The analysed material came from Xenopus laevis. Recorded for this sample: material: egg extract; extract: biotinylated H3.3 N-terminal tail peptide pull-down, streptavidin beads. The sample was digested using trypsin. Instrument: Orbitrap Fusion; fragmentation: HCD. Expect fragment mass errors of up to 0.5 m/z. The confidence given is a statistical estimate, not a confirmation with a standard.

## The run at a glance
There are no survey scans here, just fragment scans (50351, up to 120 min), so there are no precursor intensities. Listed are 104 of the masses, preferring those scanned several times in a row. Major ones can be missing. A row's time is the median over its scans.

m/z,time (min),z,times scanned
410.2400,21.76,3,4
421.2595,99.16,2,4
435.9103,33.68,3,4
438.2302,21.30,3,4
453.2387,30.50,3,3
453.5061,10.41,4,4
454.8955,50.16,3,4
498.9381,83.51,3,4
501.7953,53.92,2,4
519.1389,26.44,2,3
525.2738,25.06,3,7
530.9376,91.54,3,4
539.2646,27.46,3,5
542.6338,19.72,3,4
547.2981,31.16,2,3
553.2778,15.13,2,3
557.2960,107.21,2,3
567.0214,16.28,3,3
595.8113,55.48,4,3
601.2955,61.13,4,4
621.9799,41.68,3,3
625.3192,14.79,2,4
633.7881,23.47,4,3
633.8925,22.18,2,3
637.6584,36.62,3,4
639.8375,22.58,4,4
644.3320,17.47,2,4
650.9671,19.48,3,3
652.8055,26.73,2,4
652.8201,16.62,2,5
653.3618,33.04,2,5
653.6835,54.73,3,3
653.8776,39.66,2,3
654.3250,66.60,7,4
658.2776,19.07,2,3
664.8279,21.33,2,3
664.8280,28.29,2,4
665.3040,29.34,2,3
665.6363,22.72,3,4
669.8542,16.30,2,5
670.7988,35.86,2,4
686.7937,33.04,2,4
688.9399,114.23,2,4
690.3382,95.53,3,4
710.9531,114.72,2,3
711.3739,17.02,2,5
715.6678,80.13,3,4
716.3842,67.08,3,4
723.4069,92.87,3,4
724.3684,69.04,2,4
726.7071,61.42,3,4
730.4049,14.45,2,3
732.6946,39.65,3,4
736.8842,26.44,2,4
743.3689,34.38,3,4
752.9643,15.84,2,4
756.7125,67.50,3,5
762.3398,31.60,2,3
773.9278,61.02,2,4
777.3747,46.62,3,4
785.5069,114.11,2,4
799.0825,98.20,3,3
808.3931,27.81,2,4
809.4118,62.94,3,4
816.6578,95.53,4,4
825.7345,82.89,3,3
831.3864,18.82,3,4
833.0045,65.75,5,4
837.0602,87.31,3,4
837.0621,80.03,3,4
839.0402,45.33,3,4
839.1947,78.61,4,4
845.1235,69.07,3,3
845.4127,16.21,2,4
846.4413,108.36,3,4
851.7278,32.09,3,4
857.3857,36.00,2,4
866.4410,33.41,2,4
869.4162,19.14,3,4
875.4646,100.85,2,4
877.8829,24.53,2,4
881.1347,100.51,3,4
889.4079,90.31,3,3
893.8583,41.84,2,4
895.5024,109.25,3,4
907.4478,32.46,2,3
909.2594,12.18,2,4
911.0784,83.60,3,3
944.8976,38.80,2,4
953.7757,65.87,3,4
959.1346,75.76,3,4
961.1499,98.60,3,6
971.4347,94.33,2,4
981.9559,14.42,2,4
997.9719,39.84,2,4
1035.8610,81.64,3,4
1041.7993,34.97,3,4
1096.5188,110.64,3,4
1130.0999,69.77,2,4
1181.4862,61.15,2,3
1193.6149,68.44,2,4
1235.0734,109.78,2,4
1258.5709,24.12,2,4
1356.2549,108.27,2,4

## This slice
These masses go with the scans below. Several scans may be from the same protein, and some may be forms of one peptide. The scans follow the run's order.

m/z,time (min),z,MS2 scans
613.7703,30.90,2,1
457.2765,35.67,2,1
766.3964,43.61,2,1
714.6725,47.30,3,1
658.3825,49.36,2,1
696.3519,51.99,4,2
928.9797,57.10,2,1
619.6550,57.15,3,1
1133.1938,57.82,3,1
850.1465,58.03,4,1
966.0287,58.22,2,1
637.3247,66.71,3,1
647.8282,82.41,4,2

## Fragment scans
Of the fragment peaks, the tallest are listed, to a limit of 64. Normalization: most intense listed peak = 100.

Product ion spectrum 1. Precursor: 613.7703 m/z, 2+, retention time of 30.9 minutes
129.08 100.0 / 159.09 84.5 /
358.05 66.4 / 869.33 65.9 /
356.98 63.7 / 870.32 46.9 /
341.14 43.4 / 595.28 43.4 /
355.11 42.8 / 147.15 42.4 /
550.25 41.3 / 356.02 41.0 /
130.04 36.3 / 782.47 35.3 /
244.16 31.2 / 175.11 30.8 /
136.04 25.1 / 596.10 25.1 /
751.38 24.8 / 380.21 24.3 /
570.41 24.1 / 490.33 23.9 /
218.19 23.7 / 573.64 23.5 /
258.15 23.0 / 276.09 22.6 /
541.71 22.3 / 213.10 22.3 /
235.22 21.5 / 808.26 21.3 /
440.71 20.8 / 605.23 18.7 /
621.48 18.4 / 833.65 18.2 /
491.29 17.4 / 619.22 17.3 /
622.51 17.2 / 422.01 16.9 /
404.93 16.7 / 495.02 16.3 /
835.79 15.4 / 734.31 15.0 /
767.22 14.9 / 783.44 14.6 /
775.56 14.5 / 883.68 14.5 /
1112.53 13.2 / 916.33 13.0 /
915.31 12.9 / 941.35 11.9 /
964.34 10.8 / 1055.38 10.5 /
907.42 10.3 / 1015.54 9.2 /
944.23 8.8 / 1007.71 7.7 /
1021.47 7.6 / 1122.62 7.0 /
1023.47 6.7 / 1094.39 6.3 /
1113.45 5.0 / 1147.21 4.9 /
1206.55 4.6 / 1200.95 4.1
Ion assignments: y1 +K at 147.15, y2 +E at 276.09, y4 +VD at 490.33, y5 +E at 619.22, y6 +Y at 782.47, y7 +S at 869.33, y8 +W at 1055.38, y9 +G at 1112.53, b3 +NGW at 358.05, y1-H2O at 129.08, y2-H2O at 258.15, y9-H2O at 1094.39, b3-NH3 at 341.14, immonium Y at 136.04, immonium W at 159.09, y6 isotope at 783.44, y7 isotope at 870.32, y9 isotope at 1113.45
ID: NGWSYEVDEK (0.99)

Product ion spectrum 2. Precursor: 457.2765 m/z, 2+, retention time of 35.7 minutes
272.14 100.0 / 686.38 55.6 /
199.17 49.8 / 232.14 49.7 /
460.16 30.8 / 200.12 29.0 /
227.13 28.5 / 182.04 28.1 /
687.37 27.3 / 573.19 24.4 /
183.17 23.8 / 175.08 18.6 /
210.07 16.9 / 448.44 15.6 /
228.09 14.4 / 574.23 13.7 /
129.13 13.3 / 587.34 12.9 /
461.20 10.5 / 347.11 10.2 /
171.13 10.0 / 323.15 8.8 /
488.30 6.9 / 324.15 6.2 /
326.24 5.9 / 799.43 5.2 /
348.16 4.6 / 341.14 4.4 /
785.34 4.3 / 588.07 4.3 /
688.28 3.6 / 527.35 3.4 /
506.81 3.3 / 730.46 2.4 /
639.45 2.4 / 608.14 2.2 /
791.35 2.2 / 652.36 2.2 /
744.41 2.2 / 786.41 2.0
Ion assignments: y1 +R at 175.08, y2 +G at 232.14, y3 +D at 347.11, y4 +I at 460.16, y5 +I at 573.19, y6 +L at 686.38, y7 +V at 785.34, b2 +QV at 228.09, b3 +L at 341.14, b2-H2O at 210.07, b3-H2O at 323.15, precursor-H2O^2+ at 448.44, y4 isotope at 461.20, y6 isotope at 687.37, y7 isotope at 786.41
ID: QVLIIDGR (0.99)

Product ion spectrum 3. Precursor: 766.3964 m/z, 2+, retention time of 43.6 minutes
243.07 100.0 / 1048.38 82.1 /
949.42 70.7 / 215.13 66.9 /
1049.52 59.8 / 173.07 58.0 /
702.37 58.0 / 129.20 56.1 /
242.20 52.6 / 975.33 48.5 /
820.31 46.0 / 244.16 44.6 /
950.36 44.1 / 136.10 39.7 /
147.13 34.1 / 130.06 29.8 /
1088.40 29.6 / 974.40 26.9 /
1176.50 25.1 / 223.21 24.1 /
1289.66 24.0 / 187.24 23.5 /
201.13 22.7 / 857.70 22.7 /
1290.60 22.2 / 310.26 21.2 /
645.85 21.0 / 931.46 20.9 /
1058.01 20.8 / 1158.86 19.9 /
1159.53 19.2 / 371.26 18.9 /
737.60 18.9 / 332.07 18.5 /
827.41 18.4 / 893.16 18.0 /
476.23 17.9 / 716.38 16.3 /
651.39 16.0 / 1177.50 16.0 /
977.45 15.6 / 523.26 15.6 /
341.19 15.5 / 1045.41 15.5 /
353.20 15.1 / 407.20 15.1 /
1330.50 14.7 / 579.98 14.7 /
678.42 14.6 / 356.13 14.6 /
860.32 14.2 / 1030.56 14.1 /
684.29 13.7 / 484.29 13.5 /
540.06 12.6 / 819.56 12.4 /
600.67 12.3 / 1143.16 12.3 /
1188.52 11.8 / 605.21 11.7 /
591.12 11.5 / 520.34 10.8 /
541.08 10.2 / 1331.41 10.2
Ion assignments: y1 +K at 147.13, y4 +SEI at 476.23, y5 +E at 605.21, y7 +SQ at 820.31, y8 +E at 949.42, y9 +V at 1048.38, y10 +Q at 1176.50, y11 +L at 1289.66, b2 +LE at 243.07, b3 +L at 356.13, b4 +Q at 484.29, y2-H2O at 242.20, y3-H2O at 371.26, y10-NH3 at 1159.53, a2 at 215.13, a6 at 684.29, y8 isotope at 950.36, y9 isotope at 1049.52, y10 isotope at 1177.50, y11 isotope at 1290.60
ID: LELQVESQESEIK (0.99)

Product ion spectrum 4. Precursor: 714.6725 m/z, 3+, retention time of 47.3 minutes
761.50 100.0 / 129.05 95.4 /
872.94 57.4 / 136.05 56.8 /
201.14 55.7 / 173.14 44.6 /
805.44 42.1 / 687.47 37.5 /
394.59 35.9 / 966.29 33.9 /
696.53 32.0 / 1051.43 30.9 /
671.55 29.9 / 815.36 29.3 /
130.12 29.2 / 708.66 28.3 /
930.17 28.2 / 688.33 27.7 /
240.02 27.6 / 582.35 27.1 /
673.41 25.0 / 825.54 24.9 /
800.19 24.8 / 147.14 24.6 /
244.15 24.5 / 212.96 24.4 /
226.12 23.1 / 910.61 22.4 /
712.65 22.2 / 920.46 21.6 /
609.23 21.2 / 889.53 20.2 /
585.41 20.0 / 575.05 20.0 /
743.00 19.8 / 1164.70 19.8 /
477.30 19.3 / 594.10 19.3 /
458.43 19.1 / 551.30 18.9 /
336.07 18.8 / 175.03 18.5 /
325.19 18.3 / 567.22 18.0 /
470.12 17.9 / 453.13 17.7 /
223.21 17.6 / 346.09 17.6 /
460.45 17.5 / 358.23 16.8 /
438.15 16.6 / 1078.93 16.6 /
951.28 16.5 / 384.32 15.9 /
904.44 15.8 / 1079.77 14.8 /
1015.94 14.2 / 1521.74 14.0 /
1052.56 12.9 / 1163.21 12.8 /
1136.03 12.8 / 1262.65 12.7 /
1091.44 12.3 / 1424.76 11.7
Ion assignments: none made
ID: unidentified

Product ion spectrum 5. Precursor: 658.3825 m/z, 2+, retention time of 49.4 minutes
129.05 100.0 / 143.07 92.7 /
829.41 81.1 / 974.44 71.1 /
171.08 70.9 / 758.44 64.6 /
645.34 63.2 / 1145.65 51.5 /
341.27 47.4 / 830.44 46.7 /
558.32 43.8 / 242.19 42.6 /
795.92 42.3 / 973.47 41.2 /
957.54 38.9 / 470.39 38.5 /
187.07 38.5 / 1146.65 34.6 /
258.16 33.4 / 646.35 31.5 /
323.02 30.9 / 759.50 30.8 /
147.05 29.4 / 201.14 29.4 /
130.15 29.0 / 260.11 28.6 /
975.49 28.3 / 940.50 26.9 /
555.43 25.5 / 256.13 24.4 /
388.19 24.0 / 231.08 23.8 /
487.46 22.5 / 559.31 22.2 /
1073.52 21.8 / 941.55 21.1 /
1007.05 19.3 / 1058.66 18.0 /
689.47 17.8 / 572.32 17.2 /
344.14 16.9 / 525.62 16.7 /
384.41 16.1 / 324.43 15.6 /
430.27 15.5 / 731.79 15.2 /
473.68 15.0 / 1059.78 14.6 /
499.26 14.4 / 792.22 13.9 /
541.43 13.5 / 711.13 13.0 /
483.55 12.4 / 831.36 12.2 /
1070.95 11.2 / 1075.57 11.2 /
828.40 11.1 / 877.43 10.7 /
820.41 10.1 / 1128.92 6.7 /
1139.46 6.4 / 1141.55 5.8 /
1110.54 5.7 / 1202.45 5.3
Ion assignments: y1 +K at 147.05, y2 +L at 260.11, y4 +GL at 430.27, y6 +GA at 558.32, y7 +S at 645.34, y7^2+ at 323.02, y8 +L at 758.44, y9 +A at 829.41, y10 +Q at 957.54, y11 +T at 1058.66, y12 +S at 1145.65, b2 +AV at 171.08, b3 +S at 258.16, y1-H2O at 129.05, y2-H2O at 242.19, y10-NH3 at 940.50, a2 at 143.07, a13 at 1141.55, y7 isotope at 646.35, y8 isotope at 759.50, y9 isotope at 830.44, y11 isotope at 1059.78, y12 isotope at 1146.65
ID: AVSTQALSGAGLLK (0.99)

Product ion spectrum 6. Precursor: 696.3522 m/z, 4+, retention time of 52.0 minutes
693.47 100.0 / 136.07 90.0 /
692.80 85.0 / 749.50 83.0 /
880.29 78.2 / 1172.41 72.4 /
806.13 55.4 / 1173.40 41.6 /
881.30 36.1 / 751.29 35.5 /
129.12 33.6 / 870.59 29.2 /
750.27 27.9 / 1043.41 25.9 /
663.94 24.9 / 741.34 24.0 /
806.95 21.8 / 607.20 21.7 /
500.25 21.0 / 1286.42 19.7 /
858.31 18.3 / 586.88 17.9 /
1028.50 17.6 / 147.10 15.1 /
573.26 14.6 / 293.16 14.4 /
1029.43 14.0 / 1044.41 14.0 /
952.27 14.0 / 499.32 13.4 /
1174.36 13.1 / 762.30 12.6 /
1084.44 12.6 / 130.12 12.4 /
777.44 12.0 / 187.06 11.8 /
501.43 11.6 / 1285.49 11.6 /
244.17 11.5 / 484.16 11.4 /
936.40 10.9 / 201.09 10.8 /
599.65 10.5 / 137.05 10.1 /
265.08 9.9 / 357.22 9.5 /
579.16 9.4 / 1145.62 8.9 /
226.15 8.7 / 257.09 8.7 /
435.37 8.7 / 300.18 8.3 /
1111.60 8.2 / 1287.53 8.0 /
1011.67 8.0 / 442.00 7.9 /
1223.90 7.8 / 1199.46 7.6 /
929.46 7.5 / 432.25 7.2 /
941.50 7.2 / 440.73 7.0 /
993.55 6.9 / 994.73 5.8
Ion assignments: y1 +K at 147.10, y4 +PQQ at 500.25, y7 +KET at 858.31, y9 +GI at 1028.50, y13^2+ at 692.80, y14^2+ +L at 749.50, y15^2+ +I at 806.13, y16^2+ +E at 870.59, y17^2+ +Y at 952.27, b5 at 607.20, b7 +SG at 751.29, b8 +E at 880.29, b8^2+ at 440.73, b9 +Y at 1043.41, b10 +E at 1172.41, b10^2+ at 586.88, b11 +I at 1285.49, y2-H2O at 257.09, a1 or y1-H2O at 129.12, immonium Y at 136.07, b8 isotope at 881.30, y9 isotope at 1029.43, b9 isotope at 1044.41, b10 isotope at 1173.40
ID: RTGYESGEYEILGEGLGIKETPQQK (0.99)

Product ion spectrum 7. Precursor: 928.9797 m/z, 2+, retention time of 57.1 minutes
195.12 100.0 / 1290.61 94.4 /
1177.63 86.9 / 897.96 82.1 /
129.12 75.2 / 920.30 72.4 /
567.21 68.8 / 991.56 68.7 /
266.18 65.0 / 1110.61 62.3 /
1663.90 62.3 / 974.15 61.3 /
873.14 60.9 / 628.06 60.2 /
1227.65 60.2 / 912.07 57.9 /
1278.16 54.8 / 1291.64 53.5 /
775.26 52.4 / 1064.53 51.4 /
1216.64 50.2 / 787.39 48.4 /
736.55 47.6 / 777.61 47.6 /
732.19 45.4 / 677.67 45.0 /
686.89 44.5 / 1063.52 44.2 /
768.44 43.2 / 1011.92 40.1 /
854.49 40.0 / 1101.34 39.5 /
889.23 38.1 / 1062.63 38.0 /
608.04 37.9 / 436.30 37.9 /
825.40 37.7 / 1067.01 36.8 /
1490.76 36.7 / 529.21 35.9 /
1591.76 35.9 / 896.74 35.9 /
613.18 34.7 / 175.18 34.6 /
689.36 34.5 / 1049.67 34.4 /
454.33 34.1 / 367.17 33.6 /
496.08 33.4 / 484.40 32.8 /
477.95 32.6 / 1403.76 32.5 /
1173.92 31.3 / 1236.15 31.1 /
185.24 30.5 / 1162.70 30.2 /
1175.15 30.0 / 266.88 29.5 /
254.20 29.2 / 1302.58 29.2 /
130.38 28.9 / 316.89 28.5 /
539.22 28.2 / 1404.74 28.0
Ion assignments: y1 +R at 175.18, y9 at 991.56, y10 +A at 1062.63, y11 +D at 1177.63, y12 +L at 1290.61, y13 +L at 1403.76, y14 +S at 1490.76, y15 +T at 1591.76, b2 +HG at 195.12, b3 +A at 266.18, b4 +T at 367.17, b5 +S at 454.33, b6 +L at 567.21, b5-H2O at 436.30, b11-H2O at 1064.53, a6 at 539.22, precursor-H2O^2+ at 920.30, y12 isotope at 1291.64, y13 isotope at 1404.74
ID: HGATSLLDASEGPYLVAR (0.99)

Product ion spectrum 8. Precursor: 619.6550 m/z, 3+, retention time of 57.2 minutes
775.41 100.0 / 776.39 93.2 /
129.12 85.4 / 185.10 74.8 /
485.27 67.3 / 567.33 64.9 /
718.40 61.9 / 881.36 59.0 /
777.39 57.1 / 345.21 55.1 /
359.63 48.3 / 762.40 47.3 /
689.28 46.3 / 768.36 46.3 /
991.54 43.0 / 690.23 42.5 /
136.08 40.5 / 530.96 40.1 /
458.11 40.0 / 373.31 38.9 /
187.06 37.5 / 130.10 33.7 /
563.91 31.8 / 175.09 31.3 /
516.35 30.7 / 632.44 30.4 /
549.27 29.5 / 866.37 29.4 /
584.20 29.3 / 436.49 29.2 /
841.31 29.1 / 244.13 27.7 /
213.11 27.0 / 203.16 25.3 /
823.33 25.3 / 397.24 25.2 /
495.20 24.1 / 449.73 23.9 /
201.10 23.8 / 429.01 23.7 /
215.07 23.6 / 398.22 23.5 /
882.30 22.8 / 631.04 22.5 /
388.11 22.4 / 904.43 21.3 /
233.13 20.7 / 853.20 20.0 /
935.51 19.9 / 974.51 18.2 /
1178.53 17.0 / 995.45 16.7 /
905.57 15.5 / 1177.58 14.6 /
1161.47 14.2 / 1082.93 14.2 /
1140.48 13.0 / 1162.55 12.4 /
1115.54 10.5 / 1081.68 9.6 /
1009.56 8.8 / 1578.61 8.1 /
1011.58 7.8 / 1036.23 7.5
Same neutral mass as scan 7, in a different charge state and at about the same time. The peaks in common include that scan's b6, y1, y9 and y11.
Ion assignments: y1 +R at 175.09, y3 +VA at 345.21, y4 +L at 458.11, y6 +PY at 718.40, y6^2+ at 359.63, y7 +G at 775.41, y7^2+ at 388.11, y8 +E at 904.43, y9 +S at 991.54, y11 +DA at 1177.58, b6 at 567.33, b9 +LDA at 866.37, y9-NH3 at 974.51, b6-H2O at 549.27, b10-H2O at 935.51, immonium Y at 136.08, y8 isotope at 905.57
ID: HGATSLLDASEGPYLVAR (0.99)

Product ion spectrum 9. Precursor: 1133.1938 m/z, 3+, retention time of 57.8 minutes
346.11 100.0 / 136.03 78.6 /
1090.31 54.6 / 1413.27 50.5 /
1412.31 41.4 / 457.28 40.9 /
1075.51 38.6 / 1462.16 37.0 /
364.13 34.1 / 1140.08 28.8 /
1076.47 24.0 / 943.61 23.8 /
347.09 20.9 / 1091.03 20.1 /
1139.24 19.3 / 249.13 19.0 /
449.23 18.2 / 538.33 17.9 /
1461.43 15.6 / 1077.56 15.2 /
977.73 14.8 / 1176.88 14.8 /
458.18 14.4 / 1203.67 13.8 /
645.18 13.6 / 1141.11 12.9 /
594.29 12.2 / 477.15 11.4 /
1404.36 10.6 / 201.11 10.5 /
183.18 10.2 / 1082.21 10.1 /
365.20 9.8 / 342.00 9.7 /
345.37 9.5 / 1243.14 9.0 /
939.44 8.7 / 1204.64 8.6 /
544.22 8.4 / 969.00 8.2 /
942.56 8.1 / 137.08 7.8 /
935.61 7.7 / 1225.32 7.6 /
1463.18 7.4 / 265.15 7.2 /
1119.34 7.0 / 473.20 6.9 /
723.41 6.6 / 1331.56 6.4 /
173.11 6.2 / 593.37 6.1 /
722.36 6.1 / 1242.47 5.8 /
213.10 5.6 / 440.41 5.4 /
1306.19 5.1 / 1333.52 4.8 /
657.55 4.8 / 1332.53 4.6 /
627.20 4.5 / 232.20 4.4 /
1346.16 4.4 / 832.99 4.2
Ion assignments: y2 +GR at 232.20, y4 +PQ at 457.28, y5 +H at 594.29, y6 +Q at 722.36, y9 +PQQ at 1075.51, y9^2+ at 538.33, y10 +Q at 1203.67, y11 +Q at 1331.56, y19^2+ at 1139.24, y21^2+ +AT at 1225.32, y25^2+ at 1461.43, b2 +VT at 201.11, b3 +Y at 364.13, b4 +I at 477.15, b6^2+ +PD at 345.37, y23-H3PO4^2+ at 1306.19, y23-H2O^2+ at 1346.16, b2-H2O at 183.18, b3-H2O at 346.11, b25-H2O^2+ at 1462.16, a2 at 173.11, a4 at 449.23, b17^2+ or y17-H3PO4^2+ at 977.73, y18^2+ or y19-H3PO4^2+ at 1090.31, y25-H3PO4^2+ or y24^2+ at 1412.31, immonium Y at 136.03, b3 isotope at 365.20, y4 isotope at 458.18, y9 isotope at 1076.47, y10 isotope at 1204.64, y11 isotope at 1332.53
ID: VTYIPDEMATPQS(ph)PSQQLQQPQQQHPQGR (0.60); VTYIPDEMATPQSPS(ph)QQLQQPQQQHPQGR (0.15); VTYIPDEMAT(ph)PQSPSQQLQQPQQQHPQGR (0.05); none of these (0.20)

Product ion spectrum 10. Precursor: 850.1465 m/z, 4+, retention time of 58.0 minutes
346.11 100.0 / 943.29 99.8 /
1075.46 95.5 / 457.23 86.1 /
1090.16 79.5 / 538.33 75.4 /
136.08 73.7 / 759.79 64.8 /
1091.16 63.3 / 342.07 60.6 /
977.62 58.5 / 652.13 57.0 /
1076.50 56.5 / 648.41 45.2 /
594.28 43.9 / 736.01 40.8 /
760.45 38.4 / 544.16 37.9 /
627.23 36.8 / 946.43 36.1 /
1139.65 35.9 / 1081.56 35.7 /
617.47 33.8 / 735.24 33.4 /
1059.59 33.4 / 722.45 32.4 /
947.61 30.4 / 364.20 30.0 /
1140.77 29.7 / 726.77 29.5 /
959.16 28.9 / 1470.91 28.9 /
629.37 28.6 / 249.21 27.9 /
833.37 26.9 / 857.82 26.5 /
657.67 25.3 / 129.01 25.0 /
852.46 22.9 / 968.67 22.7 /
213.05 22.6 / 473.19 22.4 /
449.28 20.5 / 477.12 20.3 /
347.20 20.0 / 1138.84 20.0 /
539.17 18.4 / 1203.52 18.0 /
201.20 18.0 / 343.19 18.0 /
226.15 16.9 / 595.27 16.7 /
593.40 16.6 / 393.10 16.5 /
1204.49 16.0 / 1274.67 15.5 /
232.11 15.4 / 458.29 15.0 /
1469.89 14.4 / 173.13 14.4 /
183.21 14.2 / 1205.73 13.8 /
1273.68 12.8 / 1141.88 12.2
Ion assignments: y2 +GR at 232.11, y4 +PQ at 457.23, y5 +H at 594.28, y6 +Q at 722.45, y9 +PQQ at 1075.46, y9^2+ at 538.33, y10 +Q at 1203.52, y16^2+ at 943.29, y19^2+ +PQS(ph) at 1138.84, y19^3+ at 759.79, b2 +VT at 201.20, b3 +Y at 364.20, b4 +I at 477.12, b17^2+ at 977.62, b22^2+ at 1274.67, y3-H2O at 342.07, y7-NH3 at 833.37, b3-H2O at 346.11, a2 at 173.13, a4 at 449.28, b17-H2O^2+ or y25-H2O^3+ at 968.67, y19-H3PO4^2+ or y18^2+ at 1090.16, b26-H3PO4^2+ or b25^2+ at 1470.91, immonium Y at 136.08, y4 isotope at 458.29, y5 isotope at 595.27, y9 isotope at 1076.50, y10 isotope at 1204.49
ID: VTYIPDEMATPQS(ph)PSQQLQQPQQQHPQGR (0.65); VTYIPDEMAT(ph)PQSPSQQLQQPQQQHPQGR (0.15); VTYIPDEMATPQSPS(ph)QQLQQPQQQHPQGR (0.05); none of these (0.15)

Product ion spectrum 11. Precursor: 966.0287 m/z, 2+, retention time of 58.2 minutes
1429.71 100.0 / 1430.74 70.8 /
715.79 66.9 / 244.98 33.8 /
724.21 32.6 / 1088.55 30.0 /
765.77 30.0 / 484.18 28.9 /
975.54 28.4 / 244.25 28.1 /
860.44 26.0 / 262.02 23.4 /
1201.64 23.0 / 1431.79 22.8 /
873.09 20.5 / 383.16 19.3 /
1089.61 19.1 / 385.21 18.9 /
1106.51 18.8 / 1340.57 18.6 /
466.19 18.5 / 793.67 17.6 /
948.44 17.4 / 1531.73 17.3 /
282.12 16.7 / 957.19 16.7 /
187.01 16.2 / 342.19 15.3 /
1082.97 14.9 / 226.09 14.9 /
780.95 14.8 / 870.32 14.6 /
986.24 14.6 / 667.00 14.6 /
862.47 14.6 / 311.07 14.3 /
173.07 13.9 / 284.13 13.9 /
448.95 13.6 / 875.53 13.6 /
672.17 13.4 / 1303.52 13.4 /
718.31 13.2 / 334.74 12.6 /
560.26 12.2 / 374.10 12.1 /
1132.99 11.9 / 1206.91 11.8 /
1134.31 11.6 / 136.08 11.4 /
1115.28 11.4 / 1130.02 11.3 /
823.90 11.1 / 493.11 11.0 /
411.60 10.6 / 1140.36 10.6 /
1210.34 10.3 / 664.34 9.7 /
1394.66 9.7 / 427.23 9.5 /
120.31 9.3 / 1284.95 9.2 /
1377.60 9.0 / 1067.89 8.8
Ion assignments: y2 +PK at 244.25, y5 +STK at 560.26, y7 +SA at 718.31, y9 +AA at 860.44, y10 +D at 975.54, y11 +I at 1088.55, y12 +L at 1201.64, y13^2+ +M at 667.00, y14 +P at 1429.71, y14^2+ at 715.79, y17^2+ +LTT at 873.09, b2 +VS at 187.01, y2-H2O at 226.09, b3-H2O at 282.12, b4-H2O at 383.16, b5-H2O at 484.18, a16 at 1531.73, precursor-H2O^2+ at 957.19, y11 isotope at 1089.61, y14 isotope at 1430.74
ID: VSLTTPMLIDAASASTKPK (0.99)

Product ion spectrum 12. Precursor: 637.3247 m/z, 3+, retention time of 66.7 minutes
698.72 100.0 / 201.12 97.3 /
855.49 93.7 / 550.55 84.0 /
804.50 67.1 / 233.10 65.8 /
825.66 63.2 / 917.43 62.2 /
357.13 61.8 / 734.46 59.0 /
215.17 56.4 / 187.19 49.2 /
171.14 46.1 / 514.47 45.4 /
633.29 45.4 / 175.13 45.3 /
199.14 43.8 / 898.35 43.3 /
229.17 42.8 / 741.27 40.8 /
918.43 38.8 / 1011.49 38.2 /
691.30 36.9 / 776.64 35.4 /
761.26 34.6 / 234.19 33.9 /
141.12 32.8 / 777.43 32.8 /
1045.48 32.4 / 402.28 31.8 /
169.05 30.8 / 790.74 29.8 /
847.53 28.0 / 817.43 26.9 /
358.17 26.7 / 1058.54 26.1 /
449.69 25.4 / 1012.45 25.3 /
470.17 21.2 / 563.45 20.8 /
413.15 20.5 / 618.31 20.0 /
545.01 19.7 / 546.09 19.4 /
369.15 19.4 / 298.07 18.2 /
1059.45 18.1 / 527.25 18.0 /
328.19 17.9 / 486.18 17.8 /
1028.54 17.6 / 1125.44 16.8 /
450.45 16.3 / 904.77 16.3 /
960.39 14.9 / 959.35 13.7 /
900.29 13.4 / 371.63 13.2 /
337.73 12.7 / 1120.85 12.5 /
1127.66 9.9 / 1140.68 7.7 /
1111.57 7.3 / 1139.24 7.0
Ion assignments: y1 +R at 175.13, y6 at 633.29, y7 +Q at 761.26, y8 +H at 898.35, y8^2+ at 449.69, y9 +L at 1011.49, y13^2+ at 741.27, y15^2+ +PA at 825.66, y3-NH3 at 369.15, a2 at 233.10, y9 isotope at 1012.45
ID: LFPAEDLILHQSGCNPR (0.99)

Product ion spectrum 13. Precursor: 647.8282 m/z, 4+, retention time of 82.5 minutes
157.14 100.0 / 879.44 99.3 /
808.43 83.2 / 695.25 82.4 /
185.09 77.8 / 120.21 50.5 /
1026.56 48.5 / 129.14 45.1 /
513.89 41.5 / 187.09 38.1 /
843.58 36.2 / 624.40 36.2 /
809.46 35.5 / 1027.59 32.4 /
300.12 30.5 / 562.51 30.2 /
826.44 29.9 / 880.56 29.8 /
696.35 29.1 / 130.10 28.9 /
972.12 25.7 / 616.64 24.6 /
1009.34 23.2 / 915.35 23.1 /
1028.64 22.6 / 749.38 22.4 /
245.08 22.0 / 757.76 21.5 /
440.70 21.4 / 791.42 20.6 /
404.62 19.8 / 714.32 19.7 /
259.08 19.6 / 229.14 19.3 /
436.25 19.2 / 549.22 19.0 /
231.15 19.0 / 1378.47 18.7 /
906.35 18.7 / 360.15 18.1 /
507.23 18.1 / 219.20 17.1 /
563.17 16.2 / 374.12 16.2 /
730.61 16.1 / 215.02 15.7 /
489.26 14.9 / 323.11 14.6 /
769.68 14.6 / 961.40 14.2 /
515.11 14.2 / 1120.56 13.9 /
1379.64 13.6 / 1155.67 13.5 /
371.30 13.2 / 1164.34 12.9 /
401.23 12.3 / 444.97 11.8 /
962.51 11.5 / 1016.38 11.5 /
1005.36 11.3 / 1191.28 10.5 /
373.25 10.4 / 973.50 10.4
Ion assignments: y3 +LIK at 373.25, y3^2+ at 187.09, y5 +NH at 624.40, y6 +A at 695.25, y7 +L at 808.43, y8 +A at 879.44, y9 +F at 1026.56, y9^2+ at 513.89, y10 +E at 1155.67, b2 +LA at 185.09, b3 +D at 300.12, b9 at 961.40, y1-H2O at 129.14, y7-NH3 at 791.42, a2 at 157.14, immonium F at 120.21, y6 isotope at 696.35, y7 isotope at 809.46, y8 isotope at 880.56, y9 isotope at 1027.59
ID: LADVDKDGFLDDEEFALANHLIK (0.99)

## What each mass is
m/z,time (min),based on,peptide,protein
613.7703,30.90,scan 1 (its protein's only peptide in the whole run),NGWSYEVDEK,"NADH dehydrogenase [ubiquinone] iron-sulfur protein 4, mitochondrial (A0A974E497) (rests on one peptide)"
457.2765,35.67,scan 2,QVLIIDGR,rpl13a.L
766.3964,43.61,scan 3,LELQVESQESEIK,optn
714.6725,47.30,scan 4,not assigned,-
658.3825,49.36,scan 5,AVSTQALSGAGLLK,snx1.S
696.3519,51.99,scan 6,RTGYESGEYEILGEGLGIKETPQQK,dctn2-b
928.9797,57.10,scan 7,HGATSLLDASEGPYLVAR,optn
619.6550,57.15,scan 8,HGATSLLDASEGPYLVAR,optn
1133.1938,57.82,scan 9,VTYIPDEMATPQS(ph)PSQQLQQPQQQHPQGR (uncertain),"igf2bp3-b, if the peptide is right"
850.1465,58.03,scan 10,VTYIPDEMATPQS(ph)PSQQLQQPQQQHPQGR (site uncertain),igf2bp3-b
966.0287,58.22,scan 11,VSLTTPMLIDAASASTKPK,a variant or close relative of snx1.S
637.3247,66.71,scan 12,LFPAEDLILHQSGCNPR,trafd1.L
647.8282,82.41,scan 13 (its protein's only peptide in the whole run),LADVDKDGFLDDEEFALANHLIK,ehd1.L (rests on one peptide)

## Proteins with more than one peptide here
- Scans 3, 7 and 8: 2 peptides of Optineurin (optn, Q5M7B7). These scans cover residues 323-335 and 478-495 of its 532 residues.
- Scans 5 and 11: 2 peptides of Sorting nexin-1 (snx1.S, A0A8J1MS48) or of its close relatives.